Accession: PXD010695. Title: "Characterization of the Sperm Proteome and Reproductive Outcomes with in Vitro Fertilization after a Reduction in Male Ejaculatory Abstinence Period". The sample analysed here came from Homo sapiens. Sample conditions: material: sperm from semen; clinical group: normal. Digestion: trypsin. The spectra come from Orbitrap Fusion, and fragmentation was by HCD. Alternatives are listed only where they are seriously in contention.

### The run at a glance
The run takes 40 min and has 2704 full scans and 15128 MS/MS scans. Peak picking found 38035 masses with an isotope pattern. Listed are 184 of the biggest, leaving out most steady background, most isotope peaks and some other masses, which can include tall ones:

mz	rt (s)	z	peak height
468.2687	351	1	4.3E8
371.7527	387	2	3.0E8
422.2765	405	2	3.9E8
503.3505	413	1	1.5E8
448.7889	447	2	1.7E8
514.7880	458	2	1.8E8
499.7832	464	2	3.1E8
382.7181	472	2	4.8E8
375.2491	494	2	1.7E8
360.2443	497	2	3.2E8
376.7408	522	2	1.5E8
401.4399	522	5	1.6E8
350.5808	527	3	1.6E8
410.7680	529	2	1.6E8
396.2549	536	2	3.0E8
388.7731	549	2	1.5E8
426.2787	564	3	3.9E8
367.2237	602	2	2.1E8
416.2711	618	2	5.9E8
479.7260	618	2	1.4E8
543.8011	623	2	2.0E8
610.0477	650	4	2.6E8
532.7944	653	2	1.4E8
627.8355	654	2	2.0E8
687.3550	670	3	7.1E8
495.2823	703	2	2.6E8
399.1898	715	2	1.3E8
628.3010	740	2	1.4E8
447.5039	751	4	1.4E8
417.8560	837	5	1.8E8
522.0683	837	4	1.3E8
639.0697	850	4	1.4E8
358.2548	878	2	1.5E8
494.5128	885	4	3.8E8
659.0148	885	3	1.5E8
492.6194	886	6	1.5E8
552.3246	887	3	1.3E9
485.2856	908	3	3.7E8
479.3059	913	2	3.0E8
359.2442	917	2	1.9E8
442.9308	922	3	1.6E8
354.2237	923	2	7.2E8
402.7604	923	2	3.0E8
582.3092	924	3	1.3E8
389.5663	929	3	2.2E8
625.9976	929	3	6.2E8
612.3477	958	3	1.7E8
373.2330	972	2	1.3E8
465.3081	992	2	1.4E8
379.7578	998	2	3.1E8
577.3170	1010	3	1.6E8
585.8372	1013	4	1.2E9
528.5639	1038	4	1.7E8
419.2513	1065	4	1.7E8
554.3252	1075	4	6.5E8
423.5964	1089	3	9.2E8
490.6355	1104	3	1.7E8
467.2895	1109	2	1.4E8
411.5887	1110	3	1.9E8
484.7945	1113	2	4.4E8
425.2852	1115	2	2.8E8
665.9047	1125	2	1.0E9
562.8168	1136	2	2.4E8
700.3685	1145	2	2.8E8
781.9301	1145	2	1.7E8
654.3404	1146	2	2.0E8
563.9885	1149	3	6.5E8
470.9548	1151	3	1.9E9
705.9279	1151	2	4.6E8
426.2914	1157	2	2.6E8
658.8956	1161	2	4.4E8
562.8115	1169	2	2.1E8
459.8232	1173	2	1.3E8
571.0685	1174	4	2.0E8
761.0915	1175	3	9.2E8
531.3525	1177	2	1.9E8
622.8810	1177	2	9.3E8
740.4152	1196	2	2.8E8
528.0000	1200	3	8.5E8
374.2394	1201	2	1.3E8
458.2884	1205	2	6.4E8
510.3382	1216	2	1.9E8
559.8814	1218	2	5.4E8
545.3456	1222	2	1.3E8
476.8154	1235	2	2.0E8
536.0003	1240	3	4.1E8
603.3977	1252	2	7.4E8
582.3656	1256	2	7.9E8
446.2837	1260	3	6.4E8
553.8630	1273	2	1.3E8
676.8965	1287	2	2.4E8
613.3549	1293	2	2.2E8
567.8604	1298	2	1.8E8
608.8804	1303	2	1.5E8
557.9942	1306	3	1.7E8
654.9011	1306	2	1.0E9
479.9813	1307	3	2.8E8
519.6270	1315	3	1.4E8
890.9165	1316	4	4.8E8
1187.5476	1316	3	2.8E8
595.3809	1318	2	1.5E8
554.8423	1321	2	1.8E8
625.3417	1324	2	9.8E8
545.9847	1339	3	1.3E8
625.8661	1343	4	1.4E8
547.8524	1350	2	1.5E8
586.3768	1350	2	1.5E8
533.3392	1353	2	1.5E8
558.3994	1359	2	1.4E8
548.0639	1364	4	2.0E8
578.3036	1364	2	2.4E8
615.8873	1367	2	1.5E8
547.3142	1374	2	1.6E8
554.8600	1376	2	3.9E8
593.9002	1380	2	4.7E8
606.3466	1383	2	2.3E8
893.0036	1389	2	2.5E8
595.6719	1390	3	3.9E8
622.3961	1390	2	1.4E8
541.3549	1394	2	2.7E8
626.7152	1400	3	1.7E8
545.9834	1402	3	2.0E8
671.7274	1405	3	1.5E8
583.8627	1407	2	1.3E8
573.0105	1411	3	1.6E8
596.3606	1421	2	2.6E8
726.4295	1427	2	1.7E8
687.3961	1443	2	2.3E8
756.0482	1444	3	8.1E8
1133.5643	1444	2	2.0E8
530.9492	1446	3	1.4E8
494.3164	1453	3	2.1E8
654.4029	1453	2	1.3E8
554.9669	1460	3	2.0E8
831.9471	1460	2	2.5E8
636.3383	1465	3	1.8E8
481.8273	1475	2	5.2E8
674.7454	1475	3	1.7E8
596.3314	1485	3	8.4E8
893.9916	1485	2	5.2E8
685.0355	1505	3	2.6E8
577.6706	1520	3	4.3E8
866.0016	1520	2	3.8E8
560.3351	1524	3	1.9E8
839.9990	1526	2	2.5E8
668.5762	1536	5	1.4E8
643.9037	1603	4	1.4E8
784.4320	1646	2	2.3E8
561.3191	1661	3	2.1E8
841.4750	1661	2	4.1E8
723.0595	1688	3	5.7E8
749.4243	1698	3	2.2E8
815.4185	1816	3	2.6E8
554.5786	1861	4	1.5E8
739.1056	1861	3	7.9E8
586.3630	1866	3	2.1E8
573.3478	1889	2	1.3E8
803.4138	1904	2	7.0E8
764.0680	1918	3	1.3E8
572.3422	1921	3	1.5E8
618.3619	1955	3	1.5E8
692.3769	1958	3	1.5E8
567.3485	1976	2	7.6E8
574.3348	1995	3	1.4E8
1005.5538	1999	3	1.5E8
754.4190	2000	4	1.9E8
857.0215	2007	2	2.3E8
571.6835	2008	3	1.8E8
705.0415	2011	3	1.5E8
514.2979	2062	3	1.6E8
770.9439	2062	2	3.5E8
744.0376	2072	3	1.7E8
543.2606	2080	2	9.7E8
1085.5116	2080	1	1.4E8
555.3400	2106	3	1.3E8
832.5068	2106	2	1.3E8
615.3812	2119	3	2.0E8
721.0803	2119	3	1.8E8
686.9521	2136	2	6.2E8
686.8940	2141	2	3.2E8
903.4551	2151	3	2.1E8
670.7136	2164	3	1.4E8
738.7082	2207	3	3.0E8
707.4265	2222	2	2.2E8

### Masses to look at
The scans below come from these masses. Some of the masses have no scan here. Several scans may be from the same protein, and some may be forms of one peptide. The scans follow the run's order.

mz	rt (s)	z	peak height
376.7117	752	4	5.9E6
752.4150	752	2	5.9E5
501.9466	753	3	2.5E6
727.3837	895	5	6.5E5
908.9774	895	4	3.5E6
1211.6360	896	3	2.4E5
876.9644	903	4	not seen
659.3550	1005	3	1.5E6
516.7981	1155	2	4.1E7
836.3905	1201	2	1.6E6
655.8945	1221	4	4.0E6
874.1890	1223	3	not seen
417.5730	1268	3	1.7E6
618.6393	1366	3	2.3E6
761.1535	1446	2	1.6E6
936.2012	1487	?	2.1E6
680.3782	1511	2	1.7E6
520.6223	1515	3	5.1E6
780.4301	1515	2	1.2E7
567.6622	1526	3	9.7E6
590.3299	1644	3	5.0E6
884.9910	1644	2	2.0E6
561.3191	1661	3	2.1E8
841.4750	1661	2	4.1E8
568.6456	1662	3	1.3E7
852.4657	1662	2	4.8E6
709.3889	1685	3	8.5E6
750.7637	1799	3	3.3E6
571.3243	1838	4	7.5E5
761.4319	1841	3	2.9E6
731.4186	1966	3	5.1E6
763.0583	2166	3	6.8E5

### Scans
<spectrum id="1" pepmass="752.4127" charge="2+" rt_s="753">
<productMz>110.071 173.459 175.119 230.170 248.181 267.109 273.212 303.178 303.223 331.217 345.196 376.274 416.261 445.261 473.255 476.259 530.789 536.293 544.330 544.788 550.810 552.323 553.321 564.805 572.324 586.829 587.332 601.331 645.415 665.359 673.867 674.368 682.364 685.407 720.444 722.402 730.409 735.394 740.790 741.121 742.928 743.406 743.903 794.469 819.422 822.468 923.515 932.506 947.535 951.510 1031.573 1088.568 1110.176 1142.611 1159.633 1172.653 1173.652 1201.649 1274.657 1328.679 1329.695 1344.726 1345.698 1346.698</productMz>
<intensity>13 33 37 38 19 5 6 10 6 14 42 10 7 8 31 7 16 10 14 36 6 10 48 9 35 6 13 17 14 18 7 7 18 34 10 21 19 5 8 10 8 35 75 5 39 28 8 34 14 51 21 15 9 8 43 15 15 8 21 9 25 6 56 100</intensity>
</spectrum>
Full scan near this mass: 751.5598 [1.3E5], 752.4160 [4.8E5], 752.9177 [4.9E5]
Top hit: [TMT6plex]-DQVLHEHIQR
Certainty: almost certain
Assignments:
  175.12 y1 +R
  303.18 y2 +Q
  416.26 y3 +I
  553.32 y4 +H
  682.36 y5 +E
  819.42 y6 +H
  932.51 y7 +L
  1031.57 y8 +V
  1159.63 y9 +Q
  345.20 b1 +[TMT6plex]-D
  473.26 b2 +Q
  572.32 b3 +V
  685.41 b4 +L
  822.47 b5 +H
  951.51 b6 +E
  476.26 b6++
  1088.57 b7 +H
  544.79 b7++
  1201.65 b8 +I
  601.33 b8++
  665.36 b9++ +Q
  536.29 y4-NH3
  1142.61 y9-NH3
  445.26 a2
  544.33 a3
  794.47 a5
  923.52 a6
  1173.65 a8
  743.41 p-H2O++
  743.90 p-NH3++
  267.11 int. HE
  110.07 immonium H
  230.17 whole tag

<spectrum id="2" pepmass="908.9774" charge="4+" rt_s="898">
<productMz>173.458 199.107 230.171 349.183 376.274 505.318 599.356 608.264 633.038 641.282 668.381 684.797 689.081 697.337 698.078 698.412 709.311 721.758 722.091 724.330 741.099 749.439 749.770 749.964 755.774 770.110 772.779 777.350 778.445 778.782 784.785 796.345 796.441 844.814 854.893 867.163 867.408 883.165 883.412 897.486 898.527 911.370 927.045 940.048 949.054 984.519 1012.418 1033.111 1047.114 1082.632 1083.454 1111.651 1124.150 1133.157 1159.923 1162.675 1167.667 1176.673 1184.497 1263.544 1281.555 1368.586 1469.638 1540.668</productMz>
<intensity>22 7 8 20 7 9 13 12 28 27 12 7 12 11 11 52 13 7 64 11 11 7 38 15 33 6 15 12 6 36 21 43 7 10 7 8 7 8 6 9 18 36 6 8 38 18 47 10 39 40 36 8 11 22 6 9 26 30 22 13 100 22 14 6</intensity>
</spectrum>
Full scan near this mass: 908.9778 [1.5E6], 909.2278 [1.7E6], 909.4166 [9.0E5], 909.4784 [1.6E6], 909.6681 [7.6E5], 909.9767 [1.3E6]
Top hit: [TMT6plex]-QEK[TMT6plex]PAEK[TMT6plex]PAETPVATSPTATDSTSGDSSR
Certainty: almost certain
Assignments:
  349.18 y3 +SSR
  608.26 y6 +SGD
  709.31 y7 +T
  796.35 y8 +S
  911.37 y9 +D
  1012.42 y10 +T
  1083.45 y11 +A
  1184.50 y12 +T
  1281.56 y13 +P
  641.28 y13++
  1368.59 y14 +S
  684.80 y14++
  1469.64 y15 +T
  1540.67 y16 +A
  749.96 b7++
  898.53 b10++ +PAE
  599.36 b10+++
  949.05 b11++ +T
  633.04 b11+++
  1047.11 b13++ +PV
  698.41 b13+++
  1082.63 b14++ +A
  722.09 b14+++
  1133.16 b15++ +T
  755.77 b15+++
  1176.67 b16++ +S
  784.79 b16+++
  1263.54 y13-H2O
  940.05 b11-H2O++
  1124.15 b15-H2O++
  1167.67 b16-H2O++
  199.11 int. TP
  230.17 whole tag

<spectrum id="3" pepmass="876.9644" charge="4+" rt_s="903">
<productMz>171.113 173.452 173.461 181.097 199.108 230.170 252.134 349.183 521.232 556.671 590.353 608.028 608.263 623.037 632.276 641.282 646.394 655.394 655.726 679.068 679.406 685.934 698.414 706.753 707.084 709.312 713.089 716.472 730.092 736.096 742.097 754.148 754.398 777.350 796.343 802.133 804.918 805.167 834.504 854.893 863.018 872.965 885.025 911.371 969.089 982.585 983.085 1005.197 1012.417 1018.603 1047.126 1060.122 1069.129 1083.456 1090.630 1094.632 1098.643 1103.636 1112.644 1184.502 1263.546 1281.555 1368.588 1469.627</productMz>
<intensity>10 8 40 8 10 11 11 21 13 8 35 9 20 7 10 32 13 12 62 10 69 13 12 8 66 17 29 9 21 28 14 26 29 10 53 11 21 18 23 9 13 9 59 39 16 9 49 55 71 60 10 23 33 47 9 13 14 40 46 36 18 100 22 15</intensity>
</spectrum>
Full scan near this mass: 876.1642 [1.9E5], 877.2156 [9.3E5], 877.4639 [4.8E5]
Relative to scan 2, the neutral mass is about 128.05 Da lighter. Shared peaks include that scan's y9, y10, y11, y12, y13, y13++, y14 and y15. Shifted by that mass, divided by the ion's charge: scan 2's b7++ to 685.93 (b6++ here), b10++ to 834.50 (b9++ here), b10+++ to 556.67 (b9+++ here), b11++ to 885.03 (b10++ here), b11+++ to 590.35 (b10+++ here).
Top hit: [TMT6plex]-EK[TMT6plex]PAEK[TMT6plex]PAETPVATSPTATDSTSGDSSR
Certainty: almost certain
Assignments:
  349.18 y3 +SSR
  521.23 y5 +GD
  608.26 y6 +S
  709.31 y7 +T
  796.34 y8 +S
  911.37 y9 +D
  1012.42 y10 +T
  1083.46 y11 +A
  1184.50 y12 +T
  1281.56 y13 +P
  641.28 y13++
  1368.59 y14 +S
  1469.63 y15 +T
  716.47 b2 +[TMT6plex]-EK[TMT6plex]
  685.93 b6++
  834.50 b9++ +PAE
  556.67 b9+++
  885.03 b10++ +T
  590.35 b10+++
  983.09 b12++ +PV
  655.73 b12+++
  1018.60 b13++ +A
  679.41 b13+++
  1069.13 b14++ +T
  713.09 b14+++
  1112.64 b15++ +S
  742.10 b15+++
  1263.55 y13-H2O
  632.28 y13-H2O++
  1060.12 b14-H2O++
  1103.64 b15-H2O++
  171.11 int. VA
  181.10 int. TP-H2O
  199.11 int. TP
  655.39 int. K[TMT6plex]PAE
  230.17 whole tag

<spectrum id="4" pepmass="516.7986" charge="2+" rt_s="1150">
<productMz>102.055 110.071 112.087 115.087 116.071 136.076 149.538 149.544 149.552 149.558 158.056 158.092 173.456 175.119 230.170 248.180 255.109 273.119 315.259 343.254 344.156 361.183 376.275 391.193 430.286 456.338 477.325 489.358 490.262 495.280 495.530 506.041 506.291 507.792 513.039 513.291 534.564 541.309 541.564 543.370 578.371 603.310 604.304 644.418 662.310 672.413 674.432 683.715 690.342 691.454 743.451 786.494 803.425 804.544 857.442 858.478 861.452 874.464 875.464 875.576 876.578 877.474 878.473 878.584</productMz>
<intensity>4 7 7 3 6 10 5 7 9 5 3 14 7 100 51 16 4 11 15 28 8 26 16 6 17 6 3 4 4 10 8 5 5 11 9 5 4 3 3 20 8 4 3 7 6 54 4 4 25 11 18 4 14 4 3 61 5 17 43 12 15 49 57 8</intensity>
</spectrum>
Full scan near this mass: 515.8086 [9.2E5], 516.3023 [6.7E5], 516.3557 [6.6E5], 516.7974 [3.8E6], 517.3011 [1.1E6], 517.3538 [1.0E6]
Top hit: [TMT6plex]-LSLEADR
Certainty: almost certain
Assignments:
  175.12 y1 +R
  361.18 y3 +AD
  603.31 y5 +LE
  690.34 y6 +S
  343.25 b1 +[TMT6plex]-L
  430.29 b2 +S
  543.37 b3 +L
  672.41 b4 +E
  743.45 b5 +A
  858.48 b6 +D
  158.09 y1-NH3
  273.12 y2-NH3
  344.16 y3-NH3
  315.26 a1
  644.42 a4
  507.79 p-H2O++
  102.06 immonium E
  112.09 immonium R-NH3
  230.17 whole tag

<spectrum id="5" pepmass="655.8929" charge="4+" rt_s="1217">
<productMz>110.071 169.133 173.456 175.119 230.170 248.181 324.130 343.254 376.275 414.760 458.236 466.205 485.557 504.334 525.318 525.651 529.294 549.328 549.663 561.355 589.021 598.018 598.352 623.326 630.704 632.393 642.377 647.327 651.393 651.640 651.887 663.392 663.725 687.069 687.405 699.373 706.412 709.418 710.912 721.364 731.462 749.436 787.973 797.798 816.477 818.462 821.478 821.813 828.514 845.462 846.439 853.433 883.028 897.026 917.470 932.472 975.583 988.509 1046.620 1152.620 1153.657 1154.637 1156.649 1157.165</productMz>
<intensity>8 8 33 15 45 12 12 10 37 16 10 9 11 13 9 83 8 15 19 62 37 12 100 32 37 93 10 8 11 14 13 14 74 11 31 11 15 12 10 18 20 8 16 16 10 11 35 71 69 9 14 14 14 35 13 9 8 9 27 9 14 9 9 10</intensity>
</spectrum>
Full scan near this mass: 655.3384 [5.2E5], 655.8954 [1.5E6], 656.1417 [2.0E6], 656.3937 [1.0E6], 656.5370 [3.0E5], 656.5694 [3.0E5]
Top hit: [TMT6plex]-IESEK[TMT6plex]GK[TMT6plex]DAFPVAGQK[TMT6plex]
Certainty: almost certain
Assignments:
  376.28 y1 +K[TMT6plex]
  504.33 y2 +Q
  561.36 y3 +G
  632.39 y4 +A
  731.46 y5 +V
  828.51 y6 +P
  414.76 y6++
  975.58 y7 +F
  1046.62 y8 +A
  343.25 b1 +[TMT6plex]-I
  787.97 b8++
  525.65 b8+++
  549.33 b9+++ +A
  897.03 b10++ +F
  598.35 b10+++
  630.70 b11+++ +P
  663.73 b12+++ +V
  687.41 b13+++ +A
  706.41 b14+++ +G
  651.39 p-H2O++++
  651.64 p-NH3++++
  230.17 whole tag
  549.66 b9+++ M+1
  651.89 p-NH3++++ M+1

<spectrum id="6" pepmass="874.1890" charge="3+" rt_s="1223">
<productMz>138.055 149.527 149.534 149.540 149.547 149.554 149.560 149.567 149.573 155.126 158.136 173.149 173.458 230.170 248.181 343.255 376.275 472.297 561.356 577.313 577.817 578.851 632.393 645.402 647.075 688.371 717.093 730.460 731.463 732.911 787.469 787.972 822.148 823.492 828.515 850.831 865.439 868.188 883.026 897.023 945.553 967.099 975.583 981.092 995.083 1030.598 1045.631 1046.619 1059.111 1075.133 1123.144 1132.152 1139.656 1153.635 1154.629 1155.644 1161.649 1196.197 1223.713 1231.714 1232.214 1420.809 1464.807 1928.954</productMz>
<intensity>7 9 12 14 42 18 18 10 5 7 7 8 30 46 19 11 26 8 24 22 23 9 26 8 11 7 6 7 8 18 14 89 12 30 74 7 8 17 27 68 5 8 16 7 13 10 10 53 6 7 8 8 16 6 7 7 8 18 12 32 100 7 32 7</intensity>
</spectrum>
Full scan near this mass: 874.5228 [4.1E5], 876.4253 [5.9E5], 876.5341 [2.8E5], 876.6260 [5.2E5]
Same neutral mass as scan 5, at another charge and at about the same time. The peaks in common include scan 5's b10++, y1, y3, y4, y5, y6, y7 and y8.
Top hit: [TMT6plex]-IESEK[TMT6plex]GK[TMT6plex]DAFPVAGQK[TMT6plex]
Certainty: almost certain
Assignments:
  376.28 y1 +K[TMT6plex]
  561.36 y3 +GQ
  632.39 y4 +A
  731.46 y5 +V
  828.52 y6 +P
  975.58 y7 +F
  1046.62 y8 +A
  1161.65 y9 +D
  967.10 y12++ +K[TMT6plex]GK[TMT6plex]
  1075.13 y14++ +SE
  717.09 y14+++
  1139.66 y15++ +E
  343.26 b1 +[TMT6plex]-I
  472.30 b2 +E
  688.37 b4 +SE
  1045.63 b5 +K[TMT6plex]
  730.46 b7++ +GK[TMT6plex]
  787.97 b8++ +D
  823.49 b9++ +A
  897.02 b10++ +F
  945.55 b11++ +P
  995.08 b12++ +V
  1030.60 b13++ +A
  1059.11 b14++ +G
  1123.14 b15++ +Q
  868.19 p-H2O+++
  230.17 whole tag

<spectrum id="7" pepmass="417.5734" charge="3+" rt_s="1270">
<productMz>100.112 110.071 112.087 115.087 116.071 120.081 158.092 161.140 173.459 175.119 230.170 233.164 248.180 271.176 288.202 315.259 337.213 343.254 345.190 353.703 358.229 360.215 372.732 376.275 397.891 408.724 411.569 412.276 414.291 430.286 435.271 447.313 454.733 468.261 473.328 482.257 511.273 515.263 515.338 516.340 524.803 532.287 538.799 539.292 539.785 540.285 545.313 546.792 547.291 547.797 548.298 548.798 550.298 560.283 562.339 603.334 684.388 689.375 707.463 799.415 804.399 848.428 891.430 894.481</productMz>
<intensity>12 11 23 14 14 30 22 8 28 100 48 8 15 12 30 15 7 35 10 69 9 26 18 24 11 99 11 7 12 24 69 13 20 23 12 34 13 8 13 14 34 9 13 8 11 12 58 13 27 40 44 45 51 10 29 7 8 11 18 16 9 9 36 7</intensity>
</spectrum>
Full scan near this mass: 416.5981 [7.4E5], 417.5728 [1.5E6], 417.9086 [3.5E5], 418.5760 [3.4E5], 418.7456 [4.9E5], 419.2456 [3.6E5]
Top hit: [TMT6plex]-LSDRDFLR
Certainty: almost certain
Assignments:
  175.12 y1 +R
  288.20 y2 +L
  435.27 y3 +F
  550.30 y4 +D
  353.70 y5++ +R
  454.73 y7++ +SD
  343.25 b1 +[TMT6plex]-L
  430.29 b2 +S
  545.31 b3 +D
  408.72 b5++ +RD
  482.26 b6++ +F
  538.80 b7++ +L
  158.09 y1-NH3
  271.18 y2-NH3
  532.29 y4-H2O
  689.38 y5-NH3
  345.19 y5-NH3++
  804.40 y6-NH3
  891.43 y7-NH3
  412.28 b2-H2O
  684.39 b4-NH3
  799.42 b5-NH3
  315.26 a1
  411.57 p-H2O+++
  112.09 immonium R-NH3
  120.08 immonium F
  230.17 whole tag

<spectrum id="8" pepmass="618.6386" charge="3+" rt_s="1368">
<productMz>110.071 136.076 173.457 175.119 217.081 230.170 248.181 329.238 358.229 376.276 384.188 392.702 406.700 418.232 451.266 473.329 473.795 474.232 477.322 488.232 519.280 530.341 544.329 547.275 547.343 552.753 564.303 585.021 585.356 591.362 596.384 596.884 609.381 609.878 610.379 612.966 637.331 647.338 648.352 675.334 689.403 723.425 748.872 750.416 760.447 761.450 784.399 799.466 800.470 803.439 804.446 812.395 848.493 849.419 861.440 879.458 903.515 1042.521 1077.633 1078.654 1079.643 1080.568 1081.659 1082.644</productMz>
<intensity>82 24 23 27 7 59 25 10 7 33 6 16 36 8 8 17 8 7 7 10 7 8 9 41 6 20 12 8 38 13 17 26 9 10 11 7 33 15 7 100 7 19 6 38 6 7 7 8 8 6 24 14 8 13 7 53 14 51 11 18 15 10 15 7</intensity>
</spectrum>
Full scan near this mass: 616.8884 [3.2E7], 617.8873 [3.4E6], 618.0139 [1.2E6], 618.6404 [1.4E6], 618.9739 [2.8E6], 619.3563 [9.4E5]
Top hit: [TMT6plex]-GMEQHYELGEYIR
Certainty: almost certain
Assignments:
  175.12 y1 +R
  451.27 y3 +YI
  637.33 y5 +GE
  750.42 y6 +L
  879.46 y7 +E
  1042.52 y8 +Y
  418.23 b2 +[TMT6plex]-GM
  547.28 b3 +E
  675.33 b4 +Q
  812.40 b5 +H
  406.70 b5++
  488.23 b6++ +Y
  552.75 b7++ +E
  861.44 y7-H2O
  519.28 a3
  647.34 a4
  784.40 a5
  612.97 p-NH3+++
  110.07 immonium H
  136.08 immonium Y
  230.17 whole tag

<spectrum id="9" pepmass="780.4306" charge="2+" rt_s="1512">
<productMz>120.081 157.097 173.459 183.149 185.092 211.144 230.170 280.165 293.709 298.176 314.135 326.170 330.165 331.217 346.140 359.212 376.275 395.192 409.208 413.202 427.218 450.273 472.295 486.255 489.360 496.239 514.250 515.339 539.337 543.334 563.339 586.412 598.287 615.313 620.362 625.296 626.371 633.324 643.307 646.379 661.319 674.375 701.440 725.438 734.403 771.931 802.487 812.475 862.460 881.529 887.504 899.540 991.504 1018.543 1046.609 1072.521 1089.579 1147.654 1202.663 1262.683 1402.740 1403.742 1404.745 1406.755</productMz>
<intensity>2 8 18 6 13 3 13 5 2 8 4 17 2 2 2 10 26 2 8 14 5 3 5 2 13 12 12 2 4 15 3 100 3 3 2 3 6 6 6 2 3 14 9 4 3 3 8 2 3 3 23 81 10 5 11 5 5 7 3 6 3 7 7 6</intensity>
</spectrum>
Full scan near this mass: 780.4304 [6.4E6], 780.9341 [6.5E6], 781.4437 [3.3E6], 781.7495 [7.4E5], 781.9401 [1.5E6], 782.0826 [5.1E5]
Top hit: SPIDTFPTDPIK[TMT6plex]
Certainty: almost certain
Assignments:
  376.28 y1 +K[TMT6plex]
  489.36 y2 +I
  586.41 y3 +P
  701.44 y4 +D
  802.49 y5 +T
  899.54 y6 +P
  450.27 y6++
  1046.61 y7 +F
  1147.65 y8 +T
  1262.68 y9 +D
  185.09 b2 +SP
  298.18 b3 +I
  413.20 b4 +D
  514.25 b5 +T
  661.32 b6 +F
  881.53 y6-H2O
  280.17 b3-H2O
  395.19 b4-H2O
  496.24 b5-H2O
  643.31 b6-H2O
  157.10 a2
  486.26 a5
  633.32 a6
  183.15 int. PI-CO
  211.14 int. PI
  314.14 int. PTD
  326.17 int. PID
  330.17 int. IDT
  427.22 int. PIDT
  120.08 immonium F
  230.17 whole tag

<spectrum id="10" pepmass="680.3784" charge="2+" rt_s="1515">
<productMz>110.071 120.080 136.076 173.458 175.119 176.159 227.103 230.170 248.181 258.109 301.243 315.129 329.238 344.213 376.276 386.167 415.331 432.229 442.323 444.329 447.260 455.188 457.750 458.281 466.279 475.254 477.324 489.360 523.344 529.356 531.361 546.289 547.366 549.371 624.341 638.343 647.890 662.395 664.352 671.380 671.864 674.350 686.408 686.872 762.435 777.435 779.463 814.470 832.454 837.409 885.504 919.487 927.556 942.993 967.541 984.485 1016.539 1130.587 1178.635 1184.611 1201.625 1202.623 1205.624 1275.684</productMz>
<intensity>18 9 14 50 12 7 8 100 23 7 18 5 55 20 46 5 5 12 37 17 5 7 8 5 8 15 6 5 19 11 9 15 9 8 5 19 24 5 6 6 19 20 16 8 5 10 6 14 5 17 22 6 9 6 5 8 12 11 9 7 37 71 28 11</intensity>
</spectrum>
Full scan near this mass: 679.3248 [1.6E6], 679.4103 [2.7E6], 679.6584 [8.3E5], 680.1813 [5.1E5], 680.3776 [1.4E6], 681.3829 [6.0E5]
Top hit: [TMT6plex]-NMAQYFK[TMT6plex]
Certainty: almost certain
Assignments:
  376.28 y1 +K[TMT6plex]
  523.34 y2 +F
  686.41 y3 +Y
  814.47 y4 +Q
  885.50 y5 +A
  1016.54 y6 +M
  344.21 b1 +[TMT6plex]-N
  475.25 b2 +M
  546.29 b3 +A
  674.35 b4 +Q
  837.41 b5 +Y
  984.49 b6 +F
  447.26 a2
  671.38 p-H2O++
  671.86 p-NH3++
  120.08 immonium F
  136.08 immonium Y
  230.17 whole tag

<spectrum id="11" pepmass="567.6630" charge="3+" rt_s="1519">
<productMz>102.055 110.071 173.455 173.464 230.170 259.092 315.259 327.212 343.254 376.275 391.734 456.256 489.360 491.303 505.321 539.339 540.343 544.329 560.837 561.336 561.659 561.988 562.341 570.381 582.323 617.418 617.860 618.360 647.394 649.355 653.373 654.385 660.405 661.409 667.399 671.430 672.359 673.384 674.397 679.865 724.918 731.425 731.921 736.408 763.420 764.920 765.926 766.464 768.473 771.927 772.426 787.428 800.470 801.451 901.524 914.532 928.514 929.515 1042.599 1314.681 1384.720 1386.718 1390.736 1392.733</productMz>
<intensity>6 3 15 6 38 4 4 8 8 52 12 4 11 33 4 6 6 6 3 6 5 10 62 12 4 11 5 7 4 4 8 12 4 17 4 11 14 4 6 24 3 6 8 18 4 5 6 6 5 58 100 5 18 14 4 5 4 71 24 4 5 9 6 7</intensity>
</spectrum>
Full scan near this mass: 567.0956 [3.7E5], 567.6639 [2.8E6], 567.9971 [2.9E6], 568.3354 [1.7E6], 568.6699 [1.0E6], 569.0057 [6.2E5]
Top hit: no reliable match

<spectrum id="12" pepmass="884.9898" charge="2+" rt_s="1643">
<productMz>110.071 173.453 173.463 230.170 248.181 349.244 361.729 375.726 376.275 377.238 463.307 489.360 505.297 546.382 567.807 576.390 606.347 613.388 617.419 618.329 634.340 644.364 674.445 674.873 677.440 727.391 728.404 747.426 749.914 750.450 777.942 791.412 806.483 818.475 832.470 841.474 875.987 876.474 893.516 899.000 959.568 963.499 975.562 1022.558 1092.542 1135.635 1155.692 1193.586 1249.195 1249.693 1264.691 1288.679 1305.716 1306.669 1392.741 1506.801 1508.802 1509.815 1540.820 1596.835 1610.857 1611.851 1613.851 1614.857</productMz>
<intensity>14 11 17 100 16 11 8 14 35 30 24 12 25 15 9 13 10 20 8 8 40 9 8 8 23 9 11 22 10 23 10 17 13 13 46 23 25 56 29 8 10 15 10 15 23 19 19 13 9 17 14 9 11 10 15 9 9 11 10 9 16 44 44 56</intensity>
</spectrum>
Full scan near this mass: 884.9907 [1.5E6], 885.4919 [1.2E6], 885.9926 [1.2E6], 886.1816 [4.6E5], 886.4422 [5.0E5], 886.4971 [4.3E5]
Top hit: [TMT6plex]-FQELESETLK[TMT6plex]S
Certainty: almost certain
Assignments:
  463.31 y2 +K[TMT6plex]S
  576.39 y3 +L
  677.44 y4 +T
  806.48 y5 +E
  893.52 y6 +S
  1022.56 y7 +E
  1135.64 y8 +L
  1264.69 y9 +E
  1392.74 y10 +Q
  377.24 b1 +[TMT6plex]-F
  505.30 b2 +Q
  634.34 b3 +E
  747.43 b4 +L
  876.47 b5 +E
  963.50 b6 +S
  1092.54 b7 +E
  1193.59 b8 +T
  1306.67 b9 +L
  832.47 b10++ +K[TMT6plex]
  349.24 a1
  606.35 a3
  875.99 p-H2O++
  230.17 whole tag

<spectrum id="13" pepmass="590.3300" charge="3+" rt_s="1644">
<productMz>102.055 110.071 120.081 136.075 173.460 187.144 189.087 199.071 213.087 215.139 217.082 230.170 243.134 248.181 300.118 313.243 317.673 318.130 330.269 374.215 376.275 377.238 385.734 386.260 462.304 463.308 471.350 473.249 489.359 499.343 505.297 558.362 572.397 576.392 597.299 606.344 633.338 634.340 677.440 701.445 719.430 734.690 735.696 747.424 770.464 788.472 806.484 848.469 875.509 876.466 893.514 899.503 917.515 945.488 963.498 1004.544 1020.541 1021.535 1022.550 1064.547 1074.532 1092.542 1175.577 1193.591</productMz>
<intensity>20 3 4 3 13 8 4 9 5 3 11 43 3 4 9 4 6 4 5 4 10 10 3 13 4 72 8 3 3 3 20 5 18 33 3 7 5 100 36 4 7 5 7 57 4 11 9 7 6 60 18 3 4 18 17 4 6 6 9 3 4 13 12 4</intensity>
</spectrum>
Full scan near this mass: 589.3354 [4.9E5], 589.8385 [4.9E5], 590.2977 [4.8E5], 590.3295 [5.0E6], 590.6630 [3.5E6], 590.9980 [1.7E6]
Same neutral mass as scan 12, at another charge and at about the same time. Shared peaks include scan 12's b7, b8, y2, y3, y4, y5, y6 and y7.
Top hit: [TMT6plex]-FQELESETLK[TMT6plex]S
Certainty: almost certain
Assignments:
  463.31 y2 +K[TMT6plex]S
  576.39 y3 +L
  677.44 y4 +T
  806.48 y5 +E
  893.51 y6 +S
  1022.55 y7 +E
  377.24 b1 +[TMT6plex]-F
  505.30 b2 +Q
  634.34 b3 +E
  747.42 b4 +L
  876.47 b5 +E
  963.50 b6 +S
  1092.54 b7 +E
  1193.59 b8 +T
  788.47 y5-H2O
  875.51 y6-H2O
  1004.54 y7-H2O
  945.49 b6-H2O
  1074.53 b7-H2O
  1175.58 b8-H2O
  606.34 a3
  719.43 a4
  848.47 a5
  1064.55 a7
  187.14 int. TL-CO
  189.09 int. ES-CO
  199.07 int. ES-H2O
  215.14 int. TL
  217.08 int. ES
  243.13 int. EL
  300.12 int. SET-H2O
  318.13 int. SET
  471.35 int. LK[TMT6plex]
  572.40 int. TLK[TMT6plex]
  701.45 int. ETLK[TMT6plex]
  102.06 immonium E
  120.08 immonium F
  230.17 whole tag

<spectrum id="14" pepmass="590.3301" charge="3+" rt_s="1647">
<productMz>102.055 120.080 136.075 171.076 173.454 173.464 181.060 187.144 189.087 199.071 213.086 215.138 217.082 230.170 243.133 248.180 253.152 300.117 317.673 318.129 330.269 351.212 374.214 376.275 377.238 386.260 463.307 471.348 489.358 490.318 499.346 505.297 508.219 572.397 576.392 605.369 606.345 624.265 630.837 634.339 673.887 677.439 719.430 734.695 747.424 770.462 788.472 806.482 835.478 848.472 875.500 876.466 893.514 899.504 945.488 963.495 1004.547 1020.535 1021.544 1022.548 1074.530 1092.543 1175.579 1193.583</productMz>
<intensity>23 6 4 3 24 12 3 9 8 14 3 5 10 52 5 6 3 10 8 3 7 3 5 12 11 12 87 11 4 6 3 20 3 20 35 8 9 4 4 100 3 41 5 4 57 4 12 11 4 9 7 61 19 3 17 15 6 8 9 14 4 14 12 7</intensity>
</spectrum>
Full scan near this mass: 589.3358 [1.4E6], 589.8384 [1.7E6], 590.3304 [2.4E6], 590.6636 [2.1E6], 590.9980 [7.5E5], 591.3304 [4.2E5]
The same precursor as scan 13 and at about the same time. Shared peaks include that scan's b7, b8, y2, y3, y4, y5, y6 and y7.
Top hit: [TMT6plex]-FQELESETLK[TMT6plex]S
Certainty: almost certain
Assignments:
  463.31 y2 +K[TMT6plex]S
  576.39 y3 +L
  677.44 y4 +T
  806.48 y5 +E
  893.51 y6 +S
  1022.55 y7 +E
  377.24 b1 +[TMT6plex]-F
  505.30 b2 +Q
  634.34 b3 +E
  747.42 b4 +L
  876.47 b5 +E
  963.50 b6 +S
  1092.54 b7 +E
  1193.58 b8 +T
  788.47 y5-H2O
  875.50 y6-H2O
  1004.55 y7-H2O
  945.49 b6-H2O
  1074.53 b7-H2O
  1175.58 b8-H2O
  606.35 a3
  719.43 a4
  848.47 a5
  187.14 int. TL-CO
  189.09 int. ES-CO
  199.07 int. ES-H2O
  215.14 int. TL
  217.08 int. ES
  243.13 int. EL
  300.12 int. SET-H2O
  318.13 int. SET
  471.35 int. LK[TMT6plex]
  572.40 int. TLK[TMT6plex]
  102.06 immonium E
  120.08 immonium F
  230.17 whole tag

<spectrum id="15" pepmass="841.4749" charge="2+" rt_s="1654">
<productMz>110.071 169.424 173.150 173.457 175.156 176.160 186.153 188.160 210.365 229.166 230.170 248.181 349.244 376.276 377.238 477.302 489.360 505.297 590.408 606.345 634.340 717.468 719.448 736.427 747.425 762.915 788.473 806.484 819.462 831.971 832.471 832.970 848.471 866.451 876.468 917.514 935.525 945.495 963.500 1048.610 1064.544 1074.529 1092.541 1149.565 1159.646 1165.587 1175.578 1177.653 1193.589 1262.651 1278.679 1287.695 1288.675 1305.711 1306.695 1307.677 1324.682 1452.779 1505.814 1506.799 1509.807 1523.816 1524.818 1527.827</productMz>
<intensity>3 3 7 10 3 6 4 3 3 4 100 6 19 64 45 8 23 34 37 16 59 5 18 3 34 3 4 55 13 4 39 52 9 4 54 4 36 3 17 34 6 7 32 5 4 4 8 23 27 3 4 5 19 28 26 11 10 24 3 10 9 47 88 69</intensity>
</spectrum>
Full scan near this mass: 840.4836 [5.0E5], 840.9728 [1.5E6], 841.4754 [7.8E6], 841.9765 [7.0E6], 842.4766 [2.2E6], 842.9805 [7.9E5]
Against scan 12, the neutral mass is about 87.03 Da lighter. Shared peaks include that scan's b1, b2, b3, b4, b5, b6, b7 and b8. Moved by the same mass: that scan's y2 to 376.28 (y1 here), y3 to 489.36 (y2 here), y4 to 590.41 (y3 here), y5 to 719.45 (y4 here), y6 to 806.48 (y5 here).
Top hit: [TMT6plex]-FQELESETLK[TMT6plex]
Certainty: almost certain
Assignments:
  376.28 y1 +K[TMT6plex]
  489.36 y2 +L
  590.41 y3 +T
  719.45 y4 +E
  806.48 y5 +S
  935.53 y6 +E
  1048.61 y7 +L
  1177.65 y8 +E
  1305.71 y9 +Q
  377.24 b1 +[TMT6plex]-F
  505.30 b2 +Q
  634.34 b3 +E
  747.43 b4 +L
  876.47 b5 +E
  963.50 b6 +S
  1092.54 b7 +E
  1193.59 b8 +T
  788.47 y5-H2O
  917.51 y6-H2O
  1159.65 y8-H2O
  1287.70 y9-H2O
  945.50 b6-H2O
  1074.53 b7-H2O
  1175.58 b8-H2O
  349.24 a1
  477.30 a2
  606.35 a3
  848.47 a5
  1064.54 a7
  1165.59 a8
  832.47 p-H2O++
  230.17 whole tag
  832.97 p-H2O++ M+1

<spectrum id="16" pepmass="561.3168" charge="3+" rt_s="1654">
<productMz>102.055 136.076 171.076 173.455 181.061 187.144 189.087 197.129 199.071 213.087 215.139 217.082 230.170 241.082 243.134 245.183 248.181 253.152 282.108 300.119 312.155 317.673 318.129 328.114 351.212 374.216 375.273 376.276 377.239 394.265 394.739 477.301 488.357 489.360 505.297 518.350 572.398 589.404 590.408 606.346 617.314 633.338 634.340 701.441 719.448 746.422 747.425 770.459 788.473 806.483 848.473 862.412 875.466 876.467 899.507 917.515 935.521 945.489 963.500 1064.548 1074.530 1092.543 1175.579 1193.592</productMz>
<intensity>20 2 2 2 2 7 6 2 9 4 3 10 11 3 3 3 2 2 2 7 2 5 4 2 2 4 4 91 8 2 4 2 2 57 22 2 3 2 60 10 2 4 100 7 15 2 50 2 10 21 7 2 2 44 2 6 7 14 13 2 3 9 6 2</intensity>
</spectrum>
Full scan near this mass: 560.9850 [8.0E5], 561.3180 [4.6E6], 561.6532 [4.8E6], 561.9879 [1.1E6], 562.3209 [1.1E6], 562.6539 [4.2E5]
The same neutral mass as scan 15, at another charge and at about the same time. Recurring here: that scan's b7, b8, y1, y2, y3, y4, y5 and y6.
Top hit: [TMT6plex]-FQELESETLK[TMT6plex]
Certainty: almost certain
Assignments:
  376.28 y1 +K[TMT6plex]
  489.36 y2 +L
  245.18 y2++
  590.41 y3 +T
  719.45 y4 +E
  806.48 y5 +S
  935.52 y6 +E
  377.24 b1 +[TMT6plex]-F
  505.30 b2 +Q
  634.34 b3 +E
  747.43 b4 +L
  876.47 b5 +E
  963.50 b6 +S
  1092.54 b7 +E
  1193.59 b8 +T
  572.40 y3-H2O
  701.44 y4-H2O
  788.47 y5-H2O
  394.74 y5-H2O++
  917.52 y6-H2O
  617.31 b3-NH3
  945.49 b6-H2O
  1074.53 b7-H2O
  1175.58 b8-H2O
  477.30 a2
  606.35 a3
  848.47 a5
  1064.55 a7
  187.14 int. TL-CO
  189.09 int. ES-CO
  197.13 int. TL-H2O
  199.07 int. ES-H2O
  215.14 int. TL
  217.08 int. ES
  243.13 int. EL
  300.12 int. SET-H2O
  318.13 int. SET
  102.06 immonium E
  230.17 whole tag

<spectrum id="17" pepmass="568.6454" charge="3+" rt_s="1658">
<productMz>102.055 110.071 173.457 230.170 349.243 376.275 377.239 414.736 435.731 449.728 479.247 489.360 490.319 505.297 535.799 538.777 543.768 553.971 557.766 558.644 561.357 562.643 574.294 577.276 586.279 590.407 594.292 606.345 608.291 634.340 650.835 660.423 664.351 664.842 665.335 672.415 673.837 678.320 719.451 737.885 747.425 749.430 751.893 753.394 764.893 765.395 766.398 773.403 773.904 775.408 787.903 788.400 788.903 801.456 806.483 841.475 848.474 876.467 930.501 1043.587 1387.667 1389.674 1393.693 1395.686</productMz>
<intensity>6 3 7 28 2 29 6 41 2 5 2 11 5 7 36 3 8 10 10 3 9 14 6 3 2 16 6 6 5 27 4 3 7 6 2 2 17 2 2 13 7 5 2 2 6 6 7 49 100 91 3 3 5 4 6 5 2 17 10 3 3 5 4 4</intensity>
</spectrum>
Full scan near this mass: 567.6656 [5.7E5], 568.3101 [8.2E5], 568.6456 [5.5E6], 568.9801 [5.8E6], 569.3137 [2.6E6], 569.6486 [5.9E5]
Against scan 15, the neutral mass is about 21.98 Da heavier. Shared peaks include that scan's b2, b3, b4, y1, y2, y3, y4 and y5.
Top hit: [TMT6plex]-FQELESETLK[TMT6plex], carrying a sodium ion in place of a proton (+21.982 Da) at an undetermined site
Certainty: highly likely
Assignments:
  376.28 y1 +K[TMT6plex]
  489.36 y2 +L
  590.41 y3 +T
  719.45 y4 +E
  806.48 y5 +S
  535.80 y7++ +LE[Cation:Na]
  664.35 y9++ +QE
  377.24 b1 +[TMT6plex]-F
  505.30 b2 +Q
  634.34 b3 +E
  747.43 b4 +L
  349.24 a1
  606.35 a3
  562.64 p-H2O+++
  102.06 immonium E
  230.17 whole tag

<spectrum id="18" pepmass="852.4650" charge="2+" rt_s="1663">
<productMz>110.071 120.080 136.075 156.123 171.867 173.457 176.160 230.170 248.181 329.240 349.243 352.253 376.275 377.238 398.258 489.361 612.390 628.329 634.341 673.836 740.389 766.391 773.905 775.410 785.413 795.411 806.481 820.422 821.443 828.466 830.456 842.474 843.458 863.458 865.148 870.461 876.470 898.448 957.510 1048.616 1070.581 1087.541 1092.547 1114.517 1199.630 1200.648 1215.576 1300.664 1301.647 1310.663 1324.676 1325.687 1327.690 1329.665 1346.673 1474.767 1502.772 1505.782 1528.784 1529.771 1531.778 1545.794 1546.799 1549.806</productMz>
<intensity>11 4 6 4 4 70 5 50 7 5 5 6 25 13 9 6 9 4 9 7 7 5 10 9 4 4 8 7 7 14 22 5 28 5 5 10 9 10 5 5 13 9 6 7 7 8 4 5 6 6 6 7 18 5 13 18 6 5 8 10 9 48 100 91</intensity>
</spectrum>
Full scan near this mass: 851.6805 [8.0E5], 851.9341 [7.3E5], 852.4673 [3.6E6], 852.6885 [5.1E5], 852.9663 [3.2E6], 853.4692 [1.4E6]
The same neutral mass as scan 17, in a different charge state and at about the same time. A modification may sit on another residue here, which would move the fragments between the two sites. The peaks in common include that scan's b1, b3, y1 and y2.
Top hit: [TMT6plex]-FQELESETLK[TMT6plex] and a sodium ion in place of a proton (+21.982 Da), position not fixed by the fragments
Certainty: highly likely
Assignments:
  376.28 y1 +K[TMT6plex]
  489.36 y2 +L
  828.47 y5 +SE[Cation:Na]T
  957.51 y6 +E
  1070.58 y7 +L
  1199.63 y8 +E
  1327.69 y9 +Q
  377.24 b1 +[TMT6plex]-F
  634.34 b3 +QE
  876.47 b5 +LE
  1114.52 b7 +SE[Cation:Na]
  1215.58 b8 +T
  1310.66 b9-H2O
  349.24 a1
  843.46 p-H2O++
  120.08 immonium F
  230.17 whole tag

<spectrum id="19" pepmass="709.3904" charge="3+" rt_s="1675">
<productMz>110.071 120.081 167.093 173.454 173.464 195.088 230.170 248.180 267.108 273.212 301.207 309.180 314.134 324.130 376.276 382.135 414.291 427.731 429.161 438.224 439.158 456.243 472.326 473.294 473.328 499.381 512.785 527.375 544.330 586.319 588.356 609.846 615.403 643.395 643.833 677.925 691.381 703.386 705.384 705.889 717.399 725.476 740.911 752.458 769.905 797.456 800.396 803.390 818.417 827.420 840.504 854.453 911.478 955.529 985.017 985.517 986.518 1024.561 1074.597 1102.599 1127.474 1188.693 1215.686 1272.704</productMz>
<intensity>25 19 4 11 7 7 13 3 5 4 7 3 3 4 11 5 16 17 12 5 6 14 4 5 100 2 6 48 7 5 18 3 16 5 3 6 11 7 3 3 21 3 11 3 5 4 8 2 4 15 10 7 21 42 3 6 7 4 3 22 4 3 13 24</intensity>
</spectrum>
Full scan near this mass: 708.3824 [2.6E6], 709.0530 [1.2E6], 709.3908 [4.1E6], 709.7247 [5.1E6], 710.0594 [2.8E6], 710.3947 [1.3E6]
Top hit: [TMT6plex]-ALLPTDDFLGHEDPK[TMT6plex]
Certainty: almost certain
Assignments:
  376.28 y1 +K[TMT6plex]
  473.33 y2 +P
  588.36 y3 +D
  717.40 y4 +E
  854.45 y5 +H
  427.73 y5++
  911.48 y6 +G
  456.24 y6++
  1024.56 y7 +L
  512.79 y7++
  586.32 y8++ +F
  643.83 y9++ +D
  800.40 y12++ +PTD
  301.21 b1 +[TMT6plex]-A
  414.29 b2 +L
  527.38 b3 +L
  725.48 b5 +PT
  840.50 b6 +D
  955.53 b7 +D
  1102.60 b8 +F
  1215.69 b9 +L
  1272.70 b10 +G
  705.38 b11++ +H
  769.91 b12++ +E
  827.42 b13++ +D
  818.42 b13-H2O++
  273.21 a1
  499.38 a3
  1074.60 a8
  703.39 p-H2O+++
  167.09 int. GH-CO
  195.09 int. GH
  267.11 int. HE
  314.13 int. PTD
  324.13 int. GHE
  382.14 int. HED
  429.16 int. PTDD
  439.16 int. GHED
  110.07 immonium H
  120.08 immonium F
  230.17 whole tag
  705.89 b11++ M+1

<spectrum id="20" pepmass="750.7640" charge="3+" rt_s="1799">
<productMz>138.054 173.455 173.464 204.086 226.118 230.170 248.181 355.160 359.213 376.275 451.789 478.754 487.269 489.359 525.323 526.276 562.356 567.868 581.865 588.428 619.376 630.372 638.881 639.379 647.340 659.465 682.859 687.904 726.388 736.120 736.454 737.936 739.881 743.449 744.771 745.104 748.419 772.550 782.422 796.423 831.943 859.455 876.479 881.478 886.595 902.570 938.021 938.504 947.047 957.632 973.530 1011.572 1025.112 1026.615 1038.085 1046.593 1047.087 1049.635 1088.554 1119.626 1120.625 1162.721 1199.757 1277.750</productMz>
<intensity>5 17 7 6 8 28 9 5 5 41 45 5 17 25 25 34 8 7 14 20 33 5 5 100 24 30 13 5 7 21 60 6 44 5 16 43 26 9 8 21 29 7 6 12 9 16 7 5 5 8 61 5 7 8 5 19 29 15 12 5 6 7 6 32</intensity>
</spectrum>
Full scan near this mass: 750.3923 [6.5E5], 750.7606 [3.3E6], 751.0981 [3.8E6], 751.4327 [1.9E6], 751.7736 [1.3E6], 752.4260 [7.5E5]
Top hit: [TMT6plex]-K[TMT6plex]LSDFIDPQEGWK[TMT6plex]
Certainty: almost certain
Assignments:
  376.28 y1 +K[TMT6plex]
  562.36 y2 +W
  619.38 y3 +G
  748.42 y4 +E
  876.48 y5 +Q
  973.53 y6 +P
  487.27 y6++
  1088.55 y7 +D
  902.57 b4
  451.79 b4++
  1049.64 b5 +F
  525.32 b5++
  1162.72 b6 +I
  581.87 b6++
  1277.75 b7 +D
  639.38 b7++
  687.90 b8++ +P
  859.46 y5-NH3
  478.75 y6-NH3++
  630.37 b7-H2O++
  226.12 int. PQ
  355.16 int. PQE
  230.17 whole tag

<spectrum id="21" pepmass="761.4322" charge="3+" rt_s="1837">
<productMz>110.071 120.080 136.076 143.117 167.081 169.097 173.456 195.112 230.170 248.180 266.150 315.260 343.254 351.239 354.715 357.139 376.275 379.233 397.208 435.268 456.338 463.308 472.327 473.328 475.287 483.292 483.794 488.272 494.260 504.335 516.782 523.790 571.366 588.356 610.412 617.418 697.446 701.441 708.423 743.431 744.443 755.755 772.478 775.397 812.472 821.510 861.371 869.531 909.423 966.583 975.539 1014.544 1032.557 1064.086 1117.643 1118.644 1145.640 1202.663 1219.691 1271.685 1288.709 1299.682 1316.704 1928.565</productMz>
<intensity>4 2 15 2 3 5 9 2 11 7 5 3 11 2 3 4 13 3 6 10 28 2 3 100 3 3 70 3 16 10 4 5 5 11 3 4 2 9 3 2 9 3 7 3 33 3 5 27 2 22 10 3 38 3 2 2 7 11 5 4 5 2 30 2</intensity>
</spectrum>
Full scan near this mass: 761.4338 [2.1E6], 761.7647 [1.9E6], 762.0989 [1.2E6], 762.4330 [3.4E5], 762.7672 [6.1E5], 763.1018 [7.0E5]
Top hit: [TMT6plex]-ILPGSDYGLGNPPALDPK[TMT6plex]
Certainty: almost certain
Assignments:
  376.28 y1 +K[TMT6plex]
  473.33 y2 +P
  588.36 y3 +D
  701.44 y4 +L
  772.48 y5 +A
  869.53 y6 +P
  435.27 y6++
  966.58 y7 +P
  483.79 y7++
  343.25 b1 +[TMT6plex]-I
  456.34 b2 +L
  610.41 b4 +PG
  697.45 b5 +S
  812.47 b6 +D
  975.54 b7 +Y
  1032.56 b8 +G
  1145.64 b9 +L
  1202.66 b10 +G
  1316.70 b11 +N
  1014.54 b8-H2O
  1299.68 b11-NH3
  315.26 a1
  1117.64 a9
  1288.71 a11
  755.76 p-NH3+++
  169.10 int. PA
  195.11 int. PP
  266.15 int. PPA
  357.14 int. PGSD
  379.23 int. PPAL
  397.21 int. PALD
  494.26 int. PPALD
  136.08 immonium Y
  230.17 whole tag
  1118.64 a9 M+1

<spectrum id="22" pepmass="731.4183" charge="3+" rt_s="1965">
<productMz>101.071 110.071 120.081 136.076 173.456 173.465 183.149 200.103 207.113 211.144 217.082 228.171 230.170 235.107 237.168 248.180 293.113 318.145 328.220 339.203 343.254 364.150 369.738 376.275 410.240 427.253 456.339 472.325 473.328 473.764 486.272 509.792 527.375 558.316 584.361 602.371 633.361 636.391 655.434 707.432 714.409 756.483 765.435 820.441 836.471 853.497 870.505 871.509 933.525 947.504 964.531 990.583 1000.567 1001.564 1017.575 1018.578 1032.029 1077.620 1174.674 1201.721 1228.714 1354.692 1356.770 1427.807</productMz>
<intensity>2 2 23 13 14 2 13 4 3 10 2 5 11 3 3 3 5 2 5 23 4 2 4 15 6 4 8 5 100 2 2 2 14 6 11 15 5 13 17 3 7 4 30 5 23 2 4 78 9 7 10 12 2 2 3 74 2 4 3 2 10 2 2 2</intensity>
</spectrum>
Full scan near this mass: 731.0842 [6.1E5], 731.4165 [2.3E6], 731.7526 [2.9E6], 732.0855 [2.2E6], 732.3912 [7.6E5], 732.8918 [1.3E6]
Top hit: [TMT6plex]-LLAQTDFPLQAYEPK[TMT6plex]
Certainty: almost certain
Assignments:
  376.28 y1 +K[TMT6plex]
  473.33 y2 +P
  237.17 y2++
  602.37 y3 +E
  765.44 y4 +Y
  836.47 y5 +A
  964.53 y6 +Q
  1077.62 y7 +L
  1174.67 y8 +P
  343.25 b1 +[TMT6plex]-L
  456.34 b2 +L
  527.38 b3 +A
  655.43 b4 +Q
  756.48 b5 +T
  871.51 b6 +D
  1018.58 b7 +F
  1228.71 b9 +PL
  1356.77 b10 +Q
  1427.81 b11 +A
  584.36 y3-H2O
  947.50 y6-NH3
  473.76 y6-H2O++
  853.50 b6-H2O
  1000.57 b7-H2O
  990.58 a7
  183.15 int. PL-CO
  200.10 int. AQ
  207.11 int. AY-CO
  211.14 int. PL
  217.08 int. TD
  235.11 int. AY
  293.11 int. YE
  339.20 int. PLQ
  364.15 int. TDF
  410.24 int. PLQA
  486.27 int. FPLQ
  101.07 immonium Q
  120.08 immonium F
  136.08 immonium Y
  230.17 whole tag
  1001.56 b7-H2O M+1

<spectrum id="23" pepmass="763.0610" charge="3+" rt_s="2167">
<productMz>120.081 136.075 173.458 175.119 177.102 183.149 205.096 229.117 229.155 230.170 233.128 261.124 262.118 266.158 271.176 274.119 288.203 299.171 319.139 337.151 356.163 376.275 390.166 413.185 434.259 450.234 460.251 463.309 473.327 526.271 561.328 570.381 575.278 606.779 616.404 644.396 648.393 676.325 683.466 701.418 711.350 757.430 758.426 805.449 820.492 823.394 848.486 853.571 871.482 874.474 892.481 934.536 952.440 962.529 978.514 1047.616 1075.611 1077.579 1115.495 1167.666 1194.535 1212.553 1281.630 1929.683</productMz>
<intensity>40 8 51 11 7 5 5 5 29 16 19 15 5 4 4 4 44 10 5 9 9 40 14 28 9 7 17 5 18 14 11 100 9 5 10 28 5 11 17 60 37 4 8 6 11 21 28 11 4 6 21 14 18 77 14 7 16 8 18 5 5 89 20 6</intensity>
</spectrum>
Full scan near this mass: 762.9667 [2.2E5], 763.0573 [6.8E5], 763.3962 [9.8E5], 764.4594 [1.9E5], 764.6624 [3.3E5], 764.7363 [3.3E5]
Top hit: [TMT6plex]-FGPLGFNIPYEFTDGDLR
Certainty: almost certain
Assignments:
  175.12 y1 +R
  288.20 y2 +L
  460.25 y4 +GD
  575.28 y5 +D
  676.33 y6 +T
  823.39 y7 +F
  952.44 y8 +E
  1115.50 y9 +Y
  1212.55 y10 +P
  606.78 y10++
  434.26 b2 +[TMT6plex]-FG
  644.40 b4 +PL
  701.42 b5 +G
  848.49 b6 +F
  962.53 b7 +N
  1075.61 b8 +I
  271.18 y2-NH3
  1194.54 y10-H2O
  616.40 a4
  820.49 a6
  934.54 a7
  1047.62 a8
  177.10 int. GF-CO
  205.10 int. GF
  229.12 int. DL
  233.13 int. PY-CO
  261.12 int. PY
  262.12 int. FN
  319.14 int. GFN
  390.17 int. PYE
  120.08 immonium F
  136.08 immonium Y
  230.17 whole tag

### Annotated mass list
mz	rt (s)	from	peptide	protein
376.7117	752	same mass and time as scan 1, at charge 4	[TMT6plex]-DQVLHEHIQR	GAPVD1
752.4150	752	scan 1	[TMT6plex]-DQVLHEHIQR	GAPVD1
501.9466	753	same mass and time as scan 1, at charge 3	[TMT6plex]-DQVLHEHIQR	GAPVD1
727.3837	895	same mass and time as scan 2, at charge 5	[TMT6plex]-QEK[TMT6plex]PAEK[TMT6plex]PAETPVATSPTATDSTSGDSSR	RAD23B
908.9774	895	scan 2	[TMT6plex]-QEK[TMT6plex]PAEK[TMT6plex]PAETPVATSPTATDSTSGDSSR	RAD23B
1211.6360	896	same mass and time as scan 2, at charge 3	[TMT6plex]-QEK[TMT6plex]PAEK[TMT6plex]PAETPVATSPTATDSTSGDSSR	RAD23B
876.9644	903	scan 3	[TMT6plex]-EK[TMT6plex]PAEK[TMT6plex]PAETPVATSPTATDSTSGDSSR	RAD23B
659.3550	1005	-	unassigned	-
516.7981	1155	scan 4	[TMT6plex]-LSLEADR	FAF1
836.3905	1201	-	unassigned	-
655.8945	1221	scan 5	[TMT6plex]-IESEK[TMT6plex]GK[TMT6plex]DAFPVAGQK[TMT6plex]	RAD23B
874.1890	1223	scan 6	[TMT6plex]-IESEK[TMT6plex]GK[TMT6plex]DAFPVAGQK[TMT6plex]	RAD23B
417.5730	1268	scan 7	[TMT6plex]-LSDRDFLR	DNAH1
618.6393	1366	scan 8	[TMT6plex]-GMEQHYELGEYIR	ACP3
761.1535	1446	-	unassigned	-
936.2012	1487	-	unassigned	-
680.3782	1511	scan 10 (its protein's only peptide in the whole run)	[TMT6plex]-NMAQYFK[TMT6plex]	PLCG1 (rests on one peptide)
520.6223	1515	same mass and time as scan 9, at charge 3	SPIDTFPTDPIK[TMT6plex]	ACP3
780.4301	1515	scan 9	SPIDTFPTDPIK[TMT6plex]	ACP3
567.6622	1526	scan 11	unassigned	-
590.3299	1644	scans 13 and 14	[TMT6plex]-FQELESETLK[TMT6plex]S	ACP3
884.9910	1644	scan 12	[TMT6plex]-FQELESETLK[TMT6plex]S	ACP3
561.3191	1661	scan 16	[TMT6plex]-FQELESETLK[TMT6plex]	ACP3
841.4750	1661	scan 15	[TMT6plex]-FQELESETLK[TMT6plex]	ACP3
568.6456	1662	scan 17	[TMT6plex]-FQELESETLK[TMT6plex] with a sodium ion in place of a proton (+21.982 Da) (unlocalised)	ACP3
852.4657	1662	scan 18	[TMT6plex]-FQELESETLK[TMT6plex] + a sodium ion in place of a proton (+21.982 Da) (site open)	ACP3
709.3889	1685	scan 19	[TMT6plex]-ALLPTDDFLGHEDPK[TMT6plex]	DNAH1
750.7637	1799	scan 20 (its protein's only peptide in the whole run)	[TMT6plex]-K[TMT6plex]LSDFIDPQEGWK[TMT6plex]	IRAK4 (rests on one peptide)
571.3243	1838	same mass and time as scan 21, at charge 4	[TMT6plex]-ILPGSDYGLGNPPALDPK[TMT6plex]	DNAH1
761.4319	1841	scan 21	[TMT6plex]-ILPGSDYGLGNPPALDPK[TMT6plex]	DNAH1
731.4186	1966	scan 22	[TMT6plex]-LLAQTDFPLQAYEPK[TMT6plex]	DNAH1
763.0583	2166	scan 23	[TMT6plex]-FGPLGFNIPYEFTDGDLR	DNAH1

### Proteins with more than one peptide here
- Scans 2, 3, 5 and 6: 3 peptides of UV excision repair protein RAD23 homolog B (RAD23B, P54727). These scans cover residues 30-45 and 145-173 of its 409 residues.
- Scans 7, 19, 21, 22 and 23: 5 peptides of Dynein axonemal heavy chain 1 (DNAH1, Q9P2D7). These scans cover residues 41-58, 160-174, 280-294, 3258-3265 and 3834-3851 of its 4265 residues.
- Scans 8, 9, 12, 13, 14, 15, 16, 17 and 18: 4 peptides of Prostatic acid phosphatase (ACP3, P15309). These scans cover residues 48-59, 74-86 and 164-174 of its 386 residues.